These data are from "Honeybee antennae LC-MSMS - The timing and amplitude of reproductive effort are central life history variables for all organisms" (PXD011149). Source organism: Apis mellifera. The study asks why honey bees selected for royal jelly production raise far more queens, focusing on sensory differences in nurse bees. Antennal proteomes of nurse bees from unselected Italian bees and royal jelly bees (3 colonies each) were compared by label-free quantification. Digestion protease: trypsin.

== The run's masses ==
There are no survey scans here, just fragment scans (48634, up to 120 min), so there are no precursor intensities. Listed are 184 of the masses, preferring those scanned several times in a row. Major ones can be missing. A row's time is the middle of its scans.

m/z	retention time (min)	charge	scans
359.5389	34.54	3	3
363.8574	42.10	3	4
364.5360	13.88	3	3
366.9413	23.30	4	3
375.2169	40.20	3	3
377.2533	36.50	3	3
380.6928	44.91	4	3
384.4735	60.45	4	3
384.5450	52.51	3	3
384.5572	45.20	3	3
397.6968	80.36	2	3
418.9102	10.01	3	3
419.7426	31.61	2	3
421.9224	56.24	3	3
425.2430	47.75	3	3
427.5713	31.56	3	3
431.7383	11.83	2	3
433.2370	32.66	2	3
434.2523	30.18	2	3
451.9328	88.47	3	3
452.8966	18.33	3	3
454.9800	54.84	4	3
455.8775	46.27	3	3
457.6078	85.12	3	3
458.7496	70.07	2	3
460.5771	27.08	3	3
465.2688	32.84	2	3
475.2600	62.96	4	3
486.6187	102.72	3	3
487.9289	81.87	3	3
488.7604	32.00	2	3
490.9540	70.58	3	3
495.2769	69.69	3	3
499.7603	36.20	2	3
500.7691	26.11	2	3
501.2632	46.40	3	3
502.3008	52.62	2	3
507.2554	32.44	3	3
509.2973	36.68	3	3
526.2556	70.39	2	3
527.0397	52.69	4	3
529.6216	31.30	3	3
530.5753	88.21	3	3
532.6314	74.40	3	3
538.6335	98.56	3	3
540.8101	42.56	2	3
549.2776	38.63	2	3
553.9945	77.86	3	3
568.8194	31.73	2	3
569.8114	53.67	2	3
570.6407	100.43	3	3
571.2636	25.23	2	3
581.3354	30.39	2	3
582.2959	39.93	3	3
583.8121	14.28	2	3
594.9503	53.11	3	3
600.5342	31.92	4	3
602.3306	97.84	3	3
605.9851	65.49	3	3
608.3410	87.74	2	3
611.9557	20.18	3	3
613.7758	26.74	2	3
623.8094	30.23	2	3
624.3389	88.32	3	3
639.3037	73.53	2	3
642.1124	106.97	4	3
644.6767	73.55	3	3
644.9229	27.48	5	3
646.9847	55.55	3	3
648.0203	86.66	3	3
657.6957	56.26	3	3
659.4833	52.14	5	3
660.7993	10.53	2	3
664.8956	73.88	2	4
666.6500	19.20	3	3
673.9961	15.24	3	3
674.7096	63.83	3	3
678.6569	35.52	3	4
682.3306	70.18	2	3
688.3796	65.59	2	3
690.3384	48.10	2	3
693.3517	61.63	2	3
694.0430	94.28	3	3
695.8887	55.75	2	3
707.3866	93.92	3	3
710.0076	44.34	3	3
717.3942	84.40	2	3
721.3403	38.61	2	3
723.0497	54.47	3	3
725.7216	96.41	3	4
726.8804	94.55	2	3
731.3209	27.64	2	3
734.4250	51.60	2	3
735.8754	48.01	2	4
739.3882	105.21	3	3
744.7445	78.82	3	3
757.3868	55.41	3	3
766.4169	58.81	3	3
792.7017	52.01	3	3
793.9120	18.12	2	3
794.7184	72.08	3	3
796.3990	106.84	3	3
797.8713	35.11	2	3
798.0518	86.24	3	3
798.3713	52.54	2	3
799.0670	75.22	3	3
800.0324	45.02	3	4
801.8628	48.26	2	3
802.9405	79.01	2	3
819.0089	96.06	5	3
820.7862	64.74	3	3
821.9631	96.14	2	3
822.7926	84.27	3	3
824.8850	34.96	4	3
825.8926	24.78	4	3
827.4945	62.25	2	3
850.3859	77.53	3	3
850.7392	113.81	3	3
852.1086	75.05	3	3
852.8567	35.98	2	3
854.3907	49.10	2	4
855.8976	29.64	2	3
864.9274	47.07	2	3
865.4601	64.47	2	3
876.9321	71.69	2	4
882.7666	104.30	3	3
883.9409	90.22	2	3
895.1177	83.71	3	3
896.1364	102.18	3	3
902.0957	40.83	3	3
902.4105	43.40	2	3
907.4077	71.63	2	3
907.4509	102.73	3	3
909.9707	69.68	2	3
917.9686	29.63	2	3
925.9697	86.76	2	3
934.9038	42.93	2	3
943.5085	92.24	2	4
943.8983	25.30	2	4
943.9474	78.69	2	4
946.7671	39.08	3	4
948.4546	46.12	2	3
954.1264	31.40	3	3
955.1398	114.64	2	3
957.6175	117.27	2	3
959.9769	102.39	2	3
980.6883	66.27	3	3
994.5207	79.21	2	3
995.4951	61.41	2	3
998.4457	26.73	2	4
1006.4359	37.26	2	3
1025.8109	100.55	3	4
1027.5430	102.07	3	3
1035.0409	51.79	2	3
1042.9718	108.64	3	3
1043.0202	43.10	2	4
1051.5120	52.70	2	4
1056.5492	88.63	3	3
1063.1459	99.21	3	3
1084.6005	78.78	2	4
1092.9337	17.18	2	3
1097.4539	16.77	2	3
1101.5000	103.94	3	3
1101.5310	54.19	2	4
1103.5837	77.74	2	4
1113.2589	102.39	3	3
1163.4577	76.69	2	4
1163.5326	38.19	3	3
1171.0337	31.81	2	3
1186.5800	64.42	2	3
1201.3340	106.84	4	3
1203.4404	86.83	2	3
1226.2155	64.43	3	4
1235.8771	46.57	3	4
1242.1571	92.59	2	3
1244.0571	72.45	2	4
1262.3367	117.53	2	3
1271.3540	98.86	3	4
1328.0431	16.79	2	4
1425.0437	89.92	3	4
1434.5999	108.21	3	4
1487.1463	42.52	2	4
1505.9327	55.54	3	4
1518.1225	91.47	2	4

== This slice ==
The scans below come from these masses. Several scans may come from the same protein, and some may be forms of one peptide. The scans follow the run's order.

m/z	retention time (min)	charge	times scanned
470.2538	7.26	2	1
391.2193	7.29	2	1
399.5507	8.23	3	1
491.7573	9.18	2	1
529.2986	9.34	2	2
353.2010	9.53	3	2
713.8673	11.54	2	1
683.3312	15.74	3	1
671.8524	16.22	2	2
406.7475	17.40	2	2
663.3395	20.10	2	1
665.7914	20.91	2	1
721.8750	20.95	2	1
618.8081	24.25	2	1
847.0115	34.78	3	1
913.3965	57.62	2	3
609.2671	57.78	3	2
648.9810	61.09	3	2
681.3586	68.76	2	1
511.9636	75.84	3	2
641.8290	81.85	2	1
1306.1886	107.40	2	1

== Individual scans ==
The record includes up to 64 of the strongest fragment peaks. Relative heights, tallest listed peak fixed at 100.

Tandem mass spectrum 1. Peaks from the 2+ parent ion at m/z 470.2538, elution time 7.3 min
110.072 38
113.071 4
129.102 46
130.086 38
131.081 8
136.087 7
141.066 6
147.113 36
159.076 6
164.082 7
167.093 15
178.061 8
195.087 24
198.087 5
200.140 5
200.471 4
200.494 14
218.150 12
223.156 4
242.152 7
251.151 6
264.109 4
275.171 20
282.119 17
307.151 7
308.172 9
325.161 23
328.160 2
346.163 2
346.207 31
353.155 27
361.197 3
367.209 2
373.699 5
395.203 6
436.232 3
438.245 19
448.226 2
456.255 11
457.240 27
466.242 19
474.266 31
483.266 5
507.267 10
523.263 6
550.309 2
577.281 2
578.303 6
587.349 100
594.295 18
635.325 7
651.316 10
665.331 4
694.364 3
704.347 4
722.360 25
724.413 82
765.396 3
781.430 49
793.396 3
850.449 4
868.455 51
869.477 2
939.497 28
Candidates:
1) ASGHLQAGAK 99%
What each peak is: 110.072 [H immonium], 129.102 [y1-H2O], 130.086 [y1-NH3], 131.081 [a2], 141.066 [b2-H2O], 147.113 [y1], 159.076 [b2], 167.093 [internal-GH-CO], 195.087 [internal-GH], 198.087 [b3-H2O], 200.140 [y2-H2O], 218.150 [y2], 223.156 [internal-HL-CO], 242.152 [internal-LQ], 251.151 [internal-HL], 264.109 [internal-SGH-H2O], 275.171 [y3], 282.119 [internal-SGH], 308.172 [internal-GHL], 325.161 [a4], 328.160 [internal-QAGA], 346.207 [y4], 353.155 [b4], 395.203 [internal-SGHL], 436.232 [internal-GHLQ], 438.245 [a5], 448.226 [b5-H2O], 457.240 [y5-NH3], 466.242 [b5], 474.266 [y5], 587.349 [y6], 594.295 [b6], 665.331 [b7], 694.364 [a8], 704.347 [b8-H2O], 722.360 [b8], 724.413 [y7], 765.396 [a9], 781.430 [y8], 793.396 [b9], 850.449 [y9-H2O], 868.455 [y9], 939.497 [p]

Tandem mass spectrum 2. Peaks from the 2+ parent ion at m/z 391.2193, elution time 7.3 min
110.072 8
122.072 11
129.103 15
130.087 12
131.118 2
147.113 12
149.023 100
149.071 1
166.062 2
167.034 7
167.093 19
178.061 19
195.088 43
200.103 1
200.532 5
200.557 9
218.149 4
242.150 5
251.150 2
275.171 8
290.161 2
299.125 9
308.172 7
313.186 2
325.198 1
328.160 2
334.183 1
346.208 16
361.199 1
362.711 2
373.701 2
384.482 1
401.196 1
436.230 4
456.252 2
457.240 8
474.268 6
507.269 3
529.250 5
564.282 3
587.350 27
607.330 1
Compared with scan 1, the neutral mass is about 158.07 Da lighter. The peaks in common include scan 1's y1, y2, y3, y4, y5 and y6. Shifted by that mass: scan 1's b4 to 195.088 (b2 here), b5 to 308.172 (b3 here), b6 to 436.230 (b4 here), b7 to 507.269 (b5 here), b8 to 564.282 (b6 here).
Candidates:
1) GHLQAGAK 99%
What each peak is: 110.072 [H immonium], 129.103 [y1-H2O], 130.087 [y1-NH3], 147.113 [y1], 167.093 [a2], 195.088 [b2], 200.103 [internal-QA], 218.149 [y2], 242.150 [internal-LQ], 251.150 [internal-HL], 275.171 [y3], 290.161 [b3-H2O], 308.172 [b3], 313.186 [internal-LQA], 328.160 [internal-QAGA], 346.208 [y4], 362.711 [y7++], 436.230 [b4], 457.240 [y5-NH3], 474.268 [y5], 507.269 [b5], 564.282 [b6], 587.350 [y6]

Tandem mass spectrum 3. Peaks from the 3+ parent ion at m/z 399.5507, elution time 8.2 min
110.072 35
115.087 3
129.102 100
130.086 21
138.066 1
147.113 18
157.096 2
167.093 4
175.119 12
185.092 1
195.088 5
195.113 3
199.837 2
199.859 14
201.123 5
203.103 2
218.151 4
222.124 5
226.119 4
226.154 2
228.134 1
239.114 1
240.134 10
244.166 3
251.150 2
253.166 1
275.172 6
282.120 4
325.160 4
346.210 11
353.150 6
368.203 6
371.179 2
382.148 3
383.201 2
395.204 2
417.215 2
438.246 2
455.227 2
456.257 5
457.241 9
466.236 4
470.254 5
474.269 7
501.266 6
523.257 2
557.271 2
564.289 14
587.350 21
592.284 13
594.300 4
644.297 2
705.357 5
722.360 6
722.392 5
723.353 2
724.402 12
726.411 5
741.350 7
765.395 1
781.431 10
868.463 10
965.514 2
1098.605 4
Compared with scan 1, this peptide measures about 257.14 Da heavier. Recurring here: scan 1's y2, y3, y4, y5, y6, y7, y8 and y9.
Candidates:
1) EKASGHLQAGAK 99%
What each peak is: 110.072 [H immonium], 129.102 [y1-H2O], 130.086 [y1-NH3], 147.113 [y1], 167.093 [internal-GH-CO], 195.088 [internal-GH], 201.123 [y2-NH3], 218.151 [y2], 240.134 [b2-H2O], 251.150 [internal-HL], 275.172 [y3], 282.120 [internal-SGH], 346.210 [y4], 395.204 [internal-SGHL], 417.215 [b8-H2O++], 455.227 [b5-H2O], 457.241 [y5-NH3], 470.254 [y10++], 474.269 [y5], 587.350 [y6], 592.284 [b6-H2O], 724.402 [y7], 781.431 [y8], 868.463 [y9]

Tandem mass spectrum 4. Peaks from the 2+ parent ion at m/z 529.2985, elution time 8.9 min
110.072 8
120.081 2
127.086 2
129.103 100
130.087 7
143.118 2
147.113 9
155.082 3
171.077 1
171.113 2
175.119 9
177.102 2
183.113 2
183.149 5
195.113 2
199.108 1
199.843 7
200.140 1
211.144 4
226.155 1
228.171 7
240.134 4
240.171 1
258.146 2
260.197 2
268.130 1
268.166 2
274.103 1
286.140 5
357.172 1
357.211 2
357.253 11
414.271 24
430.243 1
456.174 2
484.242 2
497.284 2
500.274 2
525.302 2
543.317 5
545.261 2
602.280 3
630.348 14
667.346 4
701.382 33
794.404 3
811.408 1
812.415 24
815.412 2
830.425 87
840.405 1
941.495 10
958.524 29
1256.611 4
Candidates:
1) VKEASEGPLK 99%
What each peak is: 127.086 [internal-GP-CO], 129.103 [y1-H2O], 130.087 [y1-NH3], 147.113 [y1], 155.082 [internal-GP], 211.144 [b2-NH3], 228.171 [b2], 258.146 [b5++], 260.197 [y2], 268.166 [internal-GPL], 274.103 [internal-SEG], 357.211 [b3], 357.253 [y3], 414.271 [y4], 525.302 [y5-H2O], 543.317 [y5], 630.348 [y6], 701.382 [y7], 812.415 [y8-H2O], 830.425 [y8], 941.495 [y9-NH3], 958.524 [y9]

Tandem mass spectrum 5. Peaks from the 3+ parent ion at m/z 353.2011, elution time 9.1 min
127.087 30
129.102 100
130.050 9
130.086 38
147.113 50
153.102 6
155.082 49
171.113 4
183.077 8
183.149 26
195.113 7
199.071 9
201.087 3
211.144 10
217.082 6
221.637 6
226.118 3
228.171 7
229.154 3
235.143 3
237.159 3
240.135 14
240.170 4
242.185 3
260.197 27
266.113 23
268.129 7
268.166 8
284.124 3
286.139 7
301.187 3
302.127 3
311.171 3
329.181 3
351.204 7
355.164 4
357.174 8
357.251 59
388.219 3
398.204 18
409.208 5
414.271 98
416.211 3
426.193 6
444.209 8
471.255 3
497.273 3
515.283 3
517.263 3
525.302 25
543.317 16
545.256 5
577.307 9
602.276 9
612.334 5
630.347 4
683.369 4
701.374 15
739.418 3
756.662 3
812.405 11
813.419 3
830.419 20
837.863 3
Same neutral mass as scan 4, at another charge and at about the same time. Shared peaks include that scan's b2, y1, y2, y3, y4, y5, y6 and y8.
Candidates:
1) VKEASEGPLK 99%
What each peak is: 127.087 [internal-GP-CO], 129.102 [y1-H2O], 130.086 [y1-NH3], 147.113 [y1], 155.082 [internal-GP], 183.077 [internal-EA-H2O], 199.071 [internal-SE-H2O], 201.087 [internal-EA], 211.144 [b2-NH3], 217.082 [internal-SE], 228.171 [b2], 242.185 [y2-H2O], 260.197 [y2], 266.113 [internal-EGP-H2O], 268.166 [internal-GPL], 284.124 [internal-EGP], 311.171 [internal-KEA-H2O], 329.181 [internal-KEA], 357.251 [y3], 414.271 [y4], 416.211 [internal-KEAS], 471.255 [y9-NH3++], 497.273 [b5-H2O], 515.283 [b5], 525.302 [y5-H2O], 543.317 [y5], 612.334 [y6-H2O], 630.347 [y6], 683.369 [y7-H2O], 830.419 [y8]

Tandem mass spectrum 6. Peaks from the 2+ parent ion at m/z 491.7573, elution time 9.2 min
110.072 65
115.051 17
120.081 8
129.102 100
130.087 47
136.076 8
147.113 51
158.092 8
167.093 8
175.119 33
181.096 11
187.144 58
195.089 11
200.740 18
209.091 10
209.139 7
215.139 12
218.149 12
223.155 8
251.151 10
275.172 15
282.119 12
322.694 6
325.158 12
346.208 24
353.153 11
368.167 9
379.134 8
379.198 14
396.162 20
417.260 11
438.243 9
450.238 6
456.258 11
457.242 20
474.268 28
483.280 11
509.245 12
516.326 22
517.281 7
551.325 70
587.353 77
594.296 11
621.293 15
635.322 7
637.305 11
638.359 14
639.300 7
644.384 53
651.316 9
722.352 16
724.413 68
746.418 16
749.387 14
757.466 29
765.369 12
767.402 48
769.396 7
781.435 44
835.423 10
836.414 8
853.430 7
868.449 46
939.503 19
Against scan 1, this peptide measures about 43.01 Da heavier. Recurring here: that scan's y2, y3, y4, y5, y6, y7, y8 and y9. Shifted by that mass: scan 1's b4 to 396.162, b5 to 509.245, b6 to 637.305, b8 to 765.369, b9 to 836.414.
Candidates:
1) (+43.01)-ASGHLQAGAK 85%
What each peak is: 110.072 [H immonium], 115.051 [b1], 129.102 [y1-H2O], 130.087 [y1-NH3], 147.113 [y1], 167.093 [internal-GH-CO], 195.089 [internal-GH], 218.149 [y2], 223.155 [internal-HL-CO], 251.151 [internal-HL], 275.172 [y3], 282.119 [internal-SGH], 346.208 [y4], 368.167 [a4], 396.162 [b4], 457.242 [y5-NH3], 474.268 [y5], 509.245 [b5], 587.353 [y6], 637.305 [b6], 724.413 [y7], 765.369 [b8], 781.435 [y8], 836.414 [b9], 868.449 [y9]

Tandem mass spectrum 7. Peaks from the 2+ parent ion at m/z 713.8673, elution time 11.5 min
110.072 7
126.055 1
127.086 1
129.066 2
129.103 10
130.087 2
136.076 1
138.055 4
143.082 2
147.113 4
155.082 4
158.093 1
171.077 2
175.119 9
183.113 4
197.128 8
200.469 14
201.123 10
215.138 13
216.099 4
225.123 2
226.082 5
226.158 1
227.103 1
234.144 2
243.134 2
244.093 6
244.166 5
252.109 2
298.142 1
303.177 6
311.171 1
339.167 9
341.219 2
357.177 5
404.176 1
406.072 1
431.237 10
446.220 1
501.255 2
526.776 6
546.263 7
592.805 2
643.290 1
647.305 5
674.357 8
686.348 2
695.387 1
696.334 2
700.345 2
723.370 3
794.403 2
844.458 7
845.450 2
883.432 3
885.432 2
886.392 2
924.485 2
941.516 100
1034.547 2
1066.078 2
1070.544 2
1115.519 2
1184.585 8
Candidates:
1) EINEPGLKDQQR 99%
What each peak is: 127.086 [internal-PG-CO], 155.082 [internal-PG], 158.093 [y1-NH3], 175.119 [y1], 215.138 [a2], 216.099 [internal-NE-CO], 225.123 [b2-H2O], 226.082 [internal-NE-H2O], 227.103 [internal-EP], 243.134 [b2], 244.093 [internal-NE], 303.177 [y2], 339.167 [b3-H2O], 357.177 [b3], 431.237 [y3], 526.776 [y9-H2O++], 546.263 [y4], 592.805 [y10++], 674.357 [y5], 844.458 [y7], 924.485 [y8-NH3], 941.516 [y8]

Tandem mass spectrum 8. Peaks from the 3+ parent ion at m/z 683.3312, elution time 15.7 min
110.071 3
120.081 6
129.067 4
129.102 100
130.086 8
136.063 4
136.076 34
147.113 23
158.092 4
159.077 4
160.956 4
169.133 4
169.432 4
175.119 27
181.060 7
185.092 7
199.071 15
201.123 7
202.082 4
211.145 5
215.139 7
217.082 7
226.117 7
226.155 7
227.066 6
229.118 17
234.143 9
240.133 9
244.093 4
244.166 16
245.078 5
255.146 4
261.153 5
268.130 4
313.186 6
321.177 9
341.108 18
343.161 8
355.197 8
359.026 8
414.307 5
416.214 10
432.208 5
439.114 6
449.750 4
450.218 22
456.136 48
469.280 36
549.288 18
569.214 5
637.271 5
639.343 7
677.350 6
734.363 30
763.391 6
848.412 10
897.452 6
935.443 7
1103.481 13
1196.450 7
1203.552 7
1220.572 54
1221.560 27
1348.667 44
Candidates:
1) EDNDLIKPSTSNGQVESSK 99%
What each peak is: 129.102 [y1-H2O], 130.086 [y1-NH3], 147.113 [y1], 185.092 [internal-PS], 201.123 [internal-DL-CO], 202.082 [internal-SN], 217.082 [a2], 226.155 [internal-KP], 227.066 [b2-H2O], 229.118 [internal-DL], 234.143 [y2], 245.078 [b2], 313.186 [internal-KPS], 321.177 [y3], 341.108 [b3-H2O], 343.161 [internal-NDL], 432.208 [y4-H2O], 450.218 [y4], 456.136 [b4-H2O], 549.288 [y5], 569.214 [b5-H2O], 677.350 [y6], 734.363 [y7], 848.412 [y8], 935.443 [y9], 1203.552 [y12-NH3], 1220.572 [y12], 1348.667 [y13]

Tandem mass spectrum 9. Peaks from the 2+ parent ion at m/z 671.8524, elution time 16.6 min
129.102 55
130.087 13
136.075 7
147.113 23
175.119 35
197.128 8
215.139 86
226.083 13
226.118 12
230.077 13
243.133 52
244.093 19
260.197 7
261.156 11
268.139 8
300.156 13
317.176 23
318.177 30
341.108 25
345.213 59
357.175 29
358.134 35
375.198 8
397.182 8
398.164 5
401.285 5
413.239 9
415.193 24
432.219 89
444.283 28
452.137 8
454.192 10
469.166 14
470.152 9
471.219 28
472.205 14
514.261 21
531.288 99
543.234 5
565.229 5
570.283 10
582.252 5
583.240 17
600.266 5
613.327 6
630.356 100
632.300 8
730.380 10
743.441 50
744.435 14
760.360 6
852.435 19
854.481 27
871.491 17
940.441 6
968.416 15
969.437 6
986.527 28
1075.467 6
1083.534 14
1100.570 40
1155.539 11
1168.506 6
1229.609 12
Candidates:
1) IENDQLVVNGNK 99%
What each peak is: 129.102 [y1-H2O], 130.087 [y1-NH3], 147.113 [y1], 215.139 [a2], 226.083 [internal-EN-H2O], 230.077 [internal-ND], 243.133 [b2], 244.093 [internal-EN], 261.156 [y2], 318.177 [y3], 357.175 [b3], 358.134 [internal-NDQ], 415.193 [y4-NH3], 432.219 [y4], 454.192 [b4-H2O], 471.219 [internal-NDQL], 472.205 [b4], 514.261 [y5-NH3], 531.288 [y5], 582.252 [b5-H2O], 583.240 [b5-NH3], 600.266 [b5], 613.327 [y6-NH3], 630.356 [y6], 743.441 [y7], 871.491 [y8], 986.527 [y9], 1083.534 [y10-NH3], 1100.570 [y10], 1229.609 [y11]

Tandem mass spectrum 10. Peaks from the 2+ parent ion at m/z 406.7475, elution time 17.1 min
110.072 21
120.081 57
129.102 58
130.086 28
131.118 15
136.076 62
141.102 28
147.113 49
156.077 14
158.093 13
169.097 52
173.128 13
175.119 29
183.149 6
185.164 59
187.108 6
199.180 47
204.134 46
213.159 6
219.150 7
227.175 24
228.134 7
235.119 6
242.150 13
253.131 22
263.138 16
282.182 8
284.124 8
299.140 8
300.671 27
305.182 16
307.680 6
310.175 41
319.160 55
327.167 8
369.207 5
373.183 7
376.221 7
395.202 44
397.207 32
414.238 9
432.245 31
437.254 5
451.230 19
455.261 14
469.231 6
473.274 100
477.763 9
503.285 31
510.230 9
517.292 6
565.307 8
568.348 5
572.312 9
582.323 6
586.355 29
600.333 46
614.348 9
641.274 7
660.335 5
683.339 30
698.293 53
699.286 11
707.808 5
Candidates:
1) VIPALDGK 99%
What each peak is: 129.102 [y1-H2O], 130.086 [y1-NH3], 147.113 [y1], 185.164 [a2], 187.108 [y2-NH3], 204.134 [y2], 213.159 [b2], 282.182 [internal-IPA], 300.671 [y6++], 319.160 [y3], 397.207 [internal-PALD], 414.238 [y4-H2O], 432.245 [y4], 503.285 [y5], 582.323 [y6-H2O], 600.333 [y6]

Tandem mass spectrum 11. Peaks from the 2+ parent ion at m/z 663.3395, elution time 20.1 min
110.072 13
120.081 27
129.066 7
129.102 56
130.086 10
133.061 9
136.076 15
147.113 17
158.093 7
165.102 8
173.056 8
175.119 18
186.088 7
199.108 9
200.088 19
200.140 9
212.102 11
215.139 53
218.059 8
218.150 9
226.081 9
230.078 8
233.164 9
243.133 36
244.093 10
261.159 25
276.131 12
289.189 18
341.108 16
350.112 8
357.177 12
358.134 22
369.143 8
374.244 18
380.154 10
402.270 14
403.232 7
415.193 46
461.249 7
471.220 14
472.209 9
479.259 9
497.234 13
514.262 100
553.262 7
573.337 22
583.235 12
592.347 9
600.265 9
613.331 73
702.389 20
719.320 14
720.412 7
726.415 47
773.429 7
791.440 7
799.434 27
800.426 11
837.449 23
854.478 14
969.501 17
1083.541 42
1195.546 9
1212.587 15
Compared with scan 9, this peptide measures about 17.03 Da lighter. The peaks in common include scan 9's b2, b3, b4, b5, y1 and y2. Moved by the same mass: that scan's y4 to 415.193, y5 to 514.262, y6 to 613.331, y7 to 726.415, y8 to 854.478.
Candidates:
1) IENDQLVVN(-17.03)GNK 55%
2) IENDQLVVNGN(-17.03)K 15%
The peaks do not settle the modification site.
What each peak is, taking the likeliest candidate: 129.102 [y1-H2O], 130.086 [y1-NH3], 147.113 [y1], 215.139 [a2], 226.081 [internal-EN-H2O], 230.078 [internal-ND], 243.133 [b2], 244.093 [internal-EN], 261.159 [y2], 357.177 [b3], 358.134 [internal-NDQ], 415.193 [y4], 471.220 [internal-NDQL], 472.209 [b4], 497.234 [y5-NH3], 514.262 [y5], 583.235 [b5-NH3], 600.265 [b5], 613.331 [y6], 726.415 [y7], 837.449 [y8-NH3], 854.478 [y8], 969.501 [y9], 1083.541 [y10], 1212.587 [y11]

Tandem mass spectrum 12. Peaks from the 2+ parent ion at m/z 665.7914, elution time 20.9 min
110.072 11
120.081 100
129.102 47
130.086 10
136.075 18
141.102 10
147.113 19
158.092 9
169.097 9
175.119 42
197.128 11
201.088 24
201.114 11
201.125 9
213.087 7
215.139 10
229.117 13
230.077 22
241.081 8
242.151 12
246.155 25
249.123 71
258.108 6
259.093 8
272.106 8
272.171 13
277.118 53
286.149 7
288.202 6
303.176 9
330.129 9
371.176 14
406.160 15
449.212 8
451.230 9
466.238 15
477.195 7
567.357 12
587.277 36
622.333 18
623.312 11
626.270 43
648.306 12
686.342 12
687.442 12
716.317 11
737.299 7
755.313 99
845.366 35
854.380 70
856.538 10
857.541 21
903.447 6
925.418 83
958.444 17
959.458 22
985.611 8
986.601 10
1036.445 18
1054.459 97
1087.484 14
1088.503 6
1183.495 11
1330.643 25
Candidates:
1) FEEAVEC(+57.02)YQR 99%
What each peak is: 120.081 [F immonium], 136.075 [Y immonium], 158.092 [y1-NH3], 175.119 [y1], 201.088 [internal-EA], 201.125 [internal-VE-CO], 229.117 [internal-VE], 241.081 [internal-EE-H2O], 249.123 [a2], 259.093 [internal-EE], 277.118 [b2], 286.149 [y2-NH3], 303.176 [y2], 330.129 [internal-EEA], 406.160 [b3], 449.212 [y3-NH3], 466.238 [y3], 477.195 [b4], 626.270 [y4], 737.299 [y5-H2O], 755.313 [y5], 854.380 [y6], 925.418 [y7], 1036.445 [y8-H2O], 1054.459 [y8], 1183.495 [y9]

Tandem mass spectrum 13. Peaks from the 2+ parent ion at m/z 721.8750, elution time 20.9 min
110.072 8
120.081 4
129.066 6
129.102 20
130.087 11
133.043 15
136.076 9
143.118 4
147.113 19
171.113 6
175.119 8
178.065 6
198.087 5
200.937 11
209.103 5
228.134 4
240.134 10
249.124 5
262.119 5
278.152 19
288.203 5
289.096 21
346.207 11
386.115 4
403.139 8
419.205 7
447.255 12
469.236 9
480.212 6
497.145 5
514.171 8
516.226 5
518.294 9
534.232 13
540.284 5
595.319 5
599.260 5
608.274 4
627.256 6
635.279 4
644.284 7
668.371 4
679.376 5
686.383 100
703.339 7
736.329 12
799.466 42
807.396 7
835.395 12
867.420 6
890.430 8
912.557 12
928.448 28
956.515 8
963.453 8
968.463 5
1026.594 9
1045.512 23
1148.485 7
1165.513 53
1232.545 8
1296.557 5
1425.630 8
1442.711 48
Candidates:
1) GAC(+57.02)QNIIPAATGAAK 99%
What each peak is: 129.066 [b2], 129.102 [y1-H2O], 130.087 [y1-NH3], 133.043 [C(cam) immonium], 147.113 [y1], 240.134 [internal-PAA], 289.096 [b3], 346.207 [y4], 403.139 [internal-C(+57.02)QN], 447.255 [y5], 514.171 [b5-NH3], 516.226 [internal-C(+57.02)QNI], 518.294 [y6], 627.256 [b6-NH3], 644.284 [b6], 668.371 [y8-H2O], 686.383 [y8], 799.466 [y9], 912.557 [y10], 1026.594 [y11]
Further peaks fit a co-eluting peptide: RFDDTTVQSDMK [z=2] - 278.152 [y2], 419.205 [b3], 480.212 [y4], 534.232 [b4], 608.274 [y5], 635.279 [b5], 736.329 [b6], 835.395 [b7], 963.453 [b8], 1165.513 [b10], 1296.557 [b11]

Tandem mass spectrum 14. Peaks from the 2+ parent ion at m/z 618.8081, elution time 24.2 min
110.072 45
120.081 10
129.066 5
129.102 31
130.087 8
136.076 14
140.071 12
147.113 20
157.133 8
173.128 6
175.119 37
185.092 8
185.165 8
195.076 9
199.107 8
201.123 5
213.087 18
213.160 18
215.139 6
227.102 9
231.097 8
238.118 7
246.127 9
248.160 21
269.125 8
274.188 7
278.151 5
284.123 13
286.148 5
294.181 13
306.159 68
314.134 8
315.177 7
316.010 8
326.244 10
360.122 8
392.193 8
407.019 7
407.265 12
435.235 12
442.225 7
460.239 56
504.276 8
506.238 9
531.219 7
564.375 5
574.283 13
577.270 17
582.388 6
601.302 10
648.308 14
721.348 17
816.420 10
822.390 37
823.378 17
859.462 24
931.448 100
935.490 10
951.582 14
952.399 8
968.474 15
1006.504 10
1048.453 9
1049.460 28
Candidates:
1) ETALTFNPDTK 99%
What each peak is: 120.081 [F immonium], 129.102 [y1-H2O], 130.087 [y1-NH3], 147.113 [y1], 213.087 [b2-H2O], 231.097 [b2], 248.160 [y2], 284.123 [b3-H2O], 314.134 [internal-PDT], 442.225 [y4-H2O], 460.239 [y4], 574.283 [y5], 721.348 [y6], 822.390 [y7], 935.490 [y8], 1006.504 [y9]

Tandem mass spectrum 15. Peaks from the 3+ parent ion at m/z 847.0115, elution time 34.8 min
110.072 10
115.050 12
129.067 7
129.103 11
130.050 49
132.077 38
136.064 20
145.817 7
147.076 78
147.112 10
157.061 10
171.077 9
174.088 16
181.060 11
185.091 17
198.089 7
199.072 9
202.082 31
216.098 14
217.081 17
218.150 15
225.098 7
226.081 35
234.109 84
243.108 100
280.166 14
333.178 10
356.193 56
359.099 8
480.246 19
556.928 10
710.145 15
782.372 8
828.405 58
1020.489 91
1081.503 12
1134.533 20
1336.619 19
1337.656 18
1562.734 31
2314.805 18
Candidates:
1) NSEDDDC(+57.02)LIVHDDNMQTTTTSQ 60%
What each peak is: 110.072 [H immonium], 129.067 [y1-H2O], 130.050 [y1-NH3], 147.076 [y1], 174.088 [a2], 202.082 [b2], 216.098 [y2-H2O], 217.081 [y2-NH3], 234.109 [y2]

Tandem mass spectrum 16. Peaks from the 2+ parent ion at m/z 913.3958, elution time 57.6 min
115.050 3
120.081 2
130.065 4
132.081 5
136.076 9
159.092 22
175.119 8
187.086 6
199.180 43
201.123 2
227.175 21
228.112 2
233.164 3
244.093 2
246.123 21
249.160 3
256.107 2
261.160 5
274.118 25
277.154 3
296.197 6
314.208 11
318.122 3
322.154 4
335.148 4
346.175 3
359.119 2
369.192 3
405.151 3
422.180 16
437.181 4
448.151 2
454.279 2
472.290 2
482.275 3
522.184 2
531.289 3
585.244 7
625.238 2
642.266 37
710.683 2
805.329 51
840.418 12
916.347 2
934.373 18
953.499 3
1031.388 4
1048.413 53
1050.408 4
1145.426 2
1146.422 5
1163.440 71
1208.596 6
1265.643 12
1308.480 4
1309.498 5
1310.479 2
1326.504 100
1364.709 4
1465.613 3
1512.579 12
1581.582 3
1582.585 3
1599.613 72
Candidates:
1) LISWYDNEYGYSC(+57.02)R 99%
What each peak is: 136.076 [Y immonium], 159.092 [W immonium], 175.119 [y1], 199.180 [a2], 201.123 [internal-IS], 227.175 [b2], 244.093 [internal-NE], 246.123 [internal-SW-CO], 256.107 [internal-SW-H2O], 274.118 [internal-SW], 296.197 [b3-H2O], 314.208 [b3], 318.122 [y2-NH3], 335.148 [y2], 359.119 [internal-DNE], 405.151 [y3-NH3], 422.180 [y3], 437.181 [internal-SWY], 482.275 [b4-H2O], 522.184 [internal-YDNE], 585.244 [y4], 625.238 [y5-NH3], 642.266 [y5], 805.329 [y6], 934.373 [y7], 1031.388 [y8-NH3], 1048.413 [y8], 1145.426 [y9-H2O], 1146.422 [y9-NH3], 1163.440 [y9], 1326.504 [y10], 1512.579 [y11], 1582.585 [y12-NH3], 1599.613 [y12]
Further peaks fit a co-eluting peptide: YLSVVGPSALPPDQLDR [z=2] - 277.154 [b2], 531.289 [y4], 840.418 [y7], 953.499 [y8], 1265.643 [y12], 1364.709 [y13]

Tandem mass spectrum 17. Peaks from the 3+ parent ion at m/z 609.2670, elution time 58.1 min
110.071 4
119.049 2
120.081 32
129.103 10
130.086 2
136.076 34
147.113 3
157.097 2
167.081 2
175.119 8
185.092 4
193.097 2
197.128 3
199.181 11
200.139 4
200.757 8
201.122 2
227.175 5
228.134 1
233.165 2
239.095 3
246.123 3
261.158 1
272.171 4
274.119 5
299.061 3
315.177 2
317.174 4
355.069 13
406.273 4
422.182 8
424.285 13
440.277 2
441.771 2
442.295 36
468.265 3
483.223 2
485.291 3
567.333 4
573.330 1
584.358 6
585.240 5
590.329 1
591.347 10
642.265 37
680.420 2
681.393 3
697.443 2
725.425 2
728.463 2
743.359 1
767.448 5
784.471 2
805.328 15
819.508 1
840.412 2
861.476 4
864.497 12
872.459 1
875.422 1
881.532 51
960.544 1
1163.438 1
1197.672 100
Same neutral mass as scan 16, in a different charge state. Recurring here: that scan's b2, y1, y3, y4, y5, y6 and y9.
Candidates:
1) LISWYDNEYGYSC(+57.02)R 99%
What each peak is: 136.076 [Y immonium], 175.119 [y1], 199.181 [a2], 227.175 [b2], 422.182 [y3], 585.240 [y4], 642.265 [y5], 805.328 [y6], 1163.438 [y9]

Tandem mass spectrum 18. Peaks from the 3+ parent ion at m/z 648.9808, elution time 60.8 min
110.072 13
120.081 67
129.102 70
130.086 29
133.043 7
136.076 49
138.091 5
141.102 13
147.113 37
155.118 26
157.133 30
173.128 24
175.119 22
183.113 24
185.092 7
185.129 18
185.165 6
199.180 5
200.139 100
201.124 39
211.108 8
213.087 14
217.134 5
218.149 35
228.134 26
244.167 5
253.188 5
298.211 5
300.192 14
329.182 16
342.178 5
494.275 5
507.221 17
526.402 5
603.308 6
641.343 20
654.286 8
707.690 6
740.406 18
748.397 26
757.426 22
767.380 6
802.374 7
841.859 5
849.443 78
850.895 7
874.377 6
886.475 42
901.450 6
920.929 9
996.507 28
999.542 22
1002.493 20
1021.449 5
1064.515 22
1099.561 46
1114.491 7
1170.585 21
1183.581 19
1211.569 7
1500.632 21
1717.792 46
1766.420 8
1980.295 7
Candidates:
1) NLNLERPSFGYFC(+57.02)EAK 99%
What each peak is: 120.081 [F immonium], 129.102 [y1-H2O], 130.086 [y1-NH3], 133.043 [C(cam) immonium], 136.076 [Y immonium], 147.113 [y1], 185.092 [internal-PS], 200.139 [a2], 201.124 [y2-NH3], 211.108 [b2-NH3], 218.149 [y2], 228.134 [b2], 329.182 [y3-H2O], 342.178 [b3], 507.221 [y4], 654.286 [y5], 740.406 [b6], 802.374 [y13++], 850.895 [y14-NH3++], 874.377 [y7], 1021.449 [y8], 1717.792 [y14]

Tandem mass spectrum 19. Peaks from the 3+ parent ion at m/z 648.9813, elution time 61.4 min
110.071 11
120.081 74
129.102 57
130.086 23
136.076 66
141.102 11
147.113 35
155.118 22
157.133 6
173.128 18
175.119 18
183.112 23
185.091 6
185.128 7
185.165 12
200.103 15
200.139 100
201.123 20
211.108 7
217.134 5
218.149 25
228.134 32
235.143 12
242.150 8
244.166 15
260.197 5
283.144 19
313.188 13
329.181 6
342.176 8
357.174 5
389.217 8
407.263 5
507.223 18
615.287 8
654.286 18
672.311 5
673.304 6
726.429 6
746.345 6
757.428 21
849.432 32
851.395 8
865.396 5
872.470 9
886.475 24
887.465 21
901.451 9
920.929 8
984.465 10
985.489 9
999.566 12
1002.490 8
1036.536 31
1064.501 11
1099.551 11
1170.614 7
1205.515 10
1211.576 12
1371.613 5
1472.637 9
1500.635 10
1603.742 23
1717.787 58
Same precursor as scan 18. The peaks in common include that scan's b2, b3, y1, y2, y4, y5 and y14.
Candidates:
1) NLNLERPSFGYFC(+57.02)EAK 90%
What each peak is: 120.081 [F immonium], 129.102 [y1-H2O], 130.086 [y1-NH3], 136.076 [Y immonium], 147.113 [y1], 185.091 [internal-PS], 200.139 [a2], 201.123 [y2-NH3], 211.108 [b2-NH3], 218.149 [y2], 228.134 [b2], 329.181 [y3-H2O], 342.176 [b3], 357.174 [internal-NLE], 507.223 [y4], 654.286 [y5], 672.311 [y11-H2O++], 1205.515 [y10], 1472.637 [y12-H2O], 1603.742 [y13], 1717.787 [y14]

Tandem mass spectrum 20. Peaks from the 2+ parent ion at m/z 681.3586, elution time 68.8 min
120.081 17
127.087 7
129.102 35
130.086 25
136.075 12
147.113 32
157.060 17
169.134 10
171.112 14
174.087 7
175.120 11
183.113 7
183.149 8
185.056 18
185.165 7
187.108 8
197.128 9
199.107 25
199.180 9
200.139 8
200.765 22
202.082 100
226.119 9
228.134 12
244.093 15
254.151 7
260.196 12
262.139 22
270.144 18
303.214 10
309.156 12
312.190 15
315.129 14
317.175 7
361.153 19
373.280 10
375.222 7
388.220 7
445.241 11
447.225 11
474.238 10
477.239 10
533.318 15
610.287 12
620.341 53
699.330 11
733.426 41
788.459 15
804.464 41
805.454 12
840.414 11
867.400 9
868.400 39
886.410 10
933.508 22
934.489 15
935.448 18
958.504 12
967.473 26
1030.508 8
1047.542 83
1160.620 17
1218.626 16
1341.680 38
Candidates:
1) SNINEAISC(+57.02)LLK 99%
What each peak is: 129.102 [y1-H2O], 130.086 [y1-NH3], 147.113 [y1], 174.087 [a2], 185.056 [b2-NH3], 200.139 [internal-NI-CO], 202.082 [b2], 228.134 [internal-NI], 244.093 [internal-NE], 260.196 [y2], 315.129 [internal-NEA], 361.153 [internal-ISC(+57.02)], 373.280 [y3], 474.238 [internal-ISC(+57.02)L], 620.341 [y5], 733.426 [y6], 804.464 [y7], 933.508 [y8], 1047.542 [y9], 1160.620 [y10]

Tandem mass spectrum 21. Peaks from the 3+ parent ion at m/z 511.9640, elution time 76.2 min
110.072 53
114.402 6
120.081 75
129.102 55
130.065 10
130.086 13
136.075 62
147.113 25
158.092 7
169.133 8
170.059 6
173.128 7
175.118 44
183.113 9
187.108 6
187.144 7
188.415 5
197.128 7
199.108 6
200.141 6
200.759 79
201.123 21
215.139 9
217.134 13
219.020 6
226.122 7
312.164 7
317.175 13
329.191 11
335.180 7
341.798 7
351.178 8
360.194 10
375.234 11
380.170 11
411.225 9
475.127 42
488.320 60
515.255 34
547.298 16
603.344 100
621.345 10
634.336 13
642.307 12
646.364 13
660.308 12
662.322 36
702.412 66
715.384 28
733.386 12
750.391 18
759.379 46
Candidates:
1) VPVHNVSVVDLTVR 99%
What each peak is: 110.072 [H immonium], 158.092 [y1-NH3], 169.133 [a2], 175.118 [y1], 197.128 [b2], 351.178 [internal-VHN], 375.234 [y3], 488.320 [y4], 547.298 [b5], 603.344 [y5], 646.364 [b6], 702.412 [y6], 715.384 [b7-H2O]

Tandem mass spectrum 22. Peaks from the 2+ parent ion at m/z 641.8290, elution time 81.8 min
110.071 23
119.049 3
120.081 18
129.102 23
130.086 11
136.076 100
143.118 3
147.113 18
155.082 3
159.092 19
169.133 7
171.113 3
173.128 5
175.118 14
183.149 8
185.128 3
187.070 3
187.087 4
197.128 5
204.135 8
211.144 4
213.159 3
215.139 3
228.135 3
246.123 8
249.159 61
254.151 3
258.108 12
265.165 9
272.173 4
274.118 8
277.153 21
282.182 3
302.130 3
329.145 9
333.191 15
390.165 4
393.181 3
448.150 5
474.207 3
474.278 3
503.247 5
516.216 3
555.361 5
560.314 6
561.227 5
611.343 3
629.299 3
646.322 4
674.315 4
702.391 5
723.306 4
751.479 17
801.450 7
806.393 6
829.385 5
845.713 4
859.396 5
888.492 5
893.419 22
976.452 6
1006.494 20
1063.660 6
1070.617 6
Candidates:
1) YLLSMDNLWK 99%
What each peak is: 129.102 [y1-H2O], 130.086 [y1-NH3], 136.076 [Y immonium], 147.113 [y1], 159.092 [W immonium], 228.135 [internal-NL], 249.159 [a2], 277.153 [b2], 333.191 [y2], 448.150 [internal-SMDN], 560.314 [y4], 806.393 [y6], 893.419 [y7], 1006.494 [y8]

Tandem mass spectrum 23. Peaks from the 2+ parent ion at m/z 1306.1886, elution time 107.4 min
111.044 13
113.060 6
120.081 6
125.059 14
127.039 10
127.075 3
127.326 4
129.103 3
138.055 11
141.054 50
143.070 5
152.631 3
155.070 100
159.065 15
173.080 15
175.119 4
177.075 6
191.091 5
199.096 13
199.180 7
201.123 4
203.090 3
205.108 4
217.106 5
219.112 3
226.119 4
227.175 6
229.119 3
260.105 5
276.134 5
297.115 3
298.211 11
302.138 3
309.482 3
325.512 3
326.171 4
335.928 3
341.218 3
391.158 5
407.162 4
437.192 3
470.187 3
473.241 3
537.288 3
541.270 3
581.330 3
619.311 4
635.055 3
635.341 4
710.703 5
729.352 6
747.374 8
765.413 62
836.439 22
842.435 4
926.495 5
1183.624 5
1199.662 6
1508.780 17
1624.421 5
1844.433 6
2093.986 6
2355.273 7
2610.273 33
Candidates: unassigned

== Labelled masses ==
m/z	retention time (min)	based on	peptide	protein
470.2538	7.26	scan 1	ASGHLQAGAK	Glyceraldehyde-3-phosphate dehydrogenase (A0A088AHC8)
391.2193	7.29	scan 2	GHLQAGAK	Glyceraldehyde-3-phosphate dehydrogenase (A0A088AHC8)
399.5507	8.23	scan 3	EKASGHLQAGAK	Glyceraldehyde-3-phosphate dehydrogenase (A0A088AHC8)
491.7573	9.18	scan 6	(+43.01)-ASGHLQAGAK	Glyceraldehyde-3-phosphate dehydrogenase (A0A088AHC8)
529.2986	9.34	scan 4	VKEASEGPLK	Glyceraldehyde-3-phosphate dehydrogenase (A0A088AHC8)
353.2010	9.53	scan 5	VKEASEGPLK	Glyceraldehyde-3-phosphate dehydrogenase (A0A088AHC8)
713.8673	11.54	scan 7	EINEPGLKDQQR	SUMO-activating enzyme subunit (A0A7M7GWB3)
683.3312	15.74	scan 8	EDNDLIKPSTSNGQVESSK	SUMO-activating enzyme subunit (A0A7M7GWB3)
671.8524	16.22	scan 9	IENDQLVVNGNK	Glyceraldehyde-3-phosphate dehydrogenase (A0A088AHC8)
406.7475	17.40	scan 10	VIPALDGK	Glyceraldehyde-3-phosphate dehydrogenase (A0A088AHC8)
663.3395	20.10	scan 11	IENDQLVVN(-17.03)GNK (uncertain)	Glyceraldehyde-3-phosphate dehydrogenase (A0A088AHC8), if the peptide is right
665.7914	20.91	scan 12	FEEAVEC(+57.02)YQR	Alpha-soluble NSF attachment protein (A0A7M7GZ79)
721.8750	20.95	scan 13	GAC(+57.02)QNIIPAATGAAK	Glyceraldehyde-3-phosphate dehydrogenase (A0A088AHC8)
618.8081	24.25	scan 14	ETALTFNPDTK	SUMO-activating enzyme subunit (A0A7M7GWB3)
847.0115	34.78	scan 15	NSEDDDC(+57.02)LIVHDDNMQTTTTSQ (uncertain)	SUMO-activating enzyme subunit (A0A7M7GWB3), if the peptide is right
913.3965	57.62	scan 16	LISWYDNEYGYSC(+57.02)R	Glyceraldehyde-3-phosphate dehydrogenase (A0A088AHC8)
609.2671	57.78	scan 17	LISWYDNEYGYSC(+57.02)R	Glyceraldehyde-3-phosphate dehydrogenase (A0A088AHC8)
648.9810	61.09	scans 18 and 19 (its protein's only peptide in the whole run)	NLNLERPSFGYFC(+57.02)EAK	NADH dehydrogenase [ubiquinone] 1 alpha subcomplex subunit 8 (A0A7M7R772) (rests on one peptide)
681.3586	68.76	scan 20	SNINEAISC(+57.02)LLK	Alpha-soluble NSF attachment protein (A0A7M7GZ79)
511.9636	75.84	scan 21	VPVHNVSVVDLTVR	Glyceraldehyde-3-phosphate dehydrogenase (A0A088AHC8)
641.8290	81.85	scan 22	YLLSMDNLWK	SUMO-activating enzyme subunit (A0A7M7GWB3)
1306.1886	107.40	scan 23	unassigned	-

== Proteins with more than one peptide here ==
- Scans 1, 2, 3, 4, 5, 6, 9, 10, 13, 16, 17 and 21: 9 peptides of Glyceraldehyde-3-phosphate dehydrogenase (410122, A0A088AHC8). These scans cover residues 59-70, 103-114, 198-212, 217-224, 232-245, 259-268 and 307-320 of its 333 residues. Scan 11 may belong here too.
- Scans 7, 8, 14 and 22: 4 peptides of SUMO-activating enzyme subunit (409191, A0A7M7GWB3). These scans cover residues 80-90, 266-275, 303-314 and 565-583 of its 671 residues. Scan 15 may belong here too.
- Scans 12 and 20: 2 peptides of Alpha-soluble NSF attachment protein (552830, A0A7M7GZ79). These scans cover residues 36-45 and 93-104 of its 292 residues.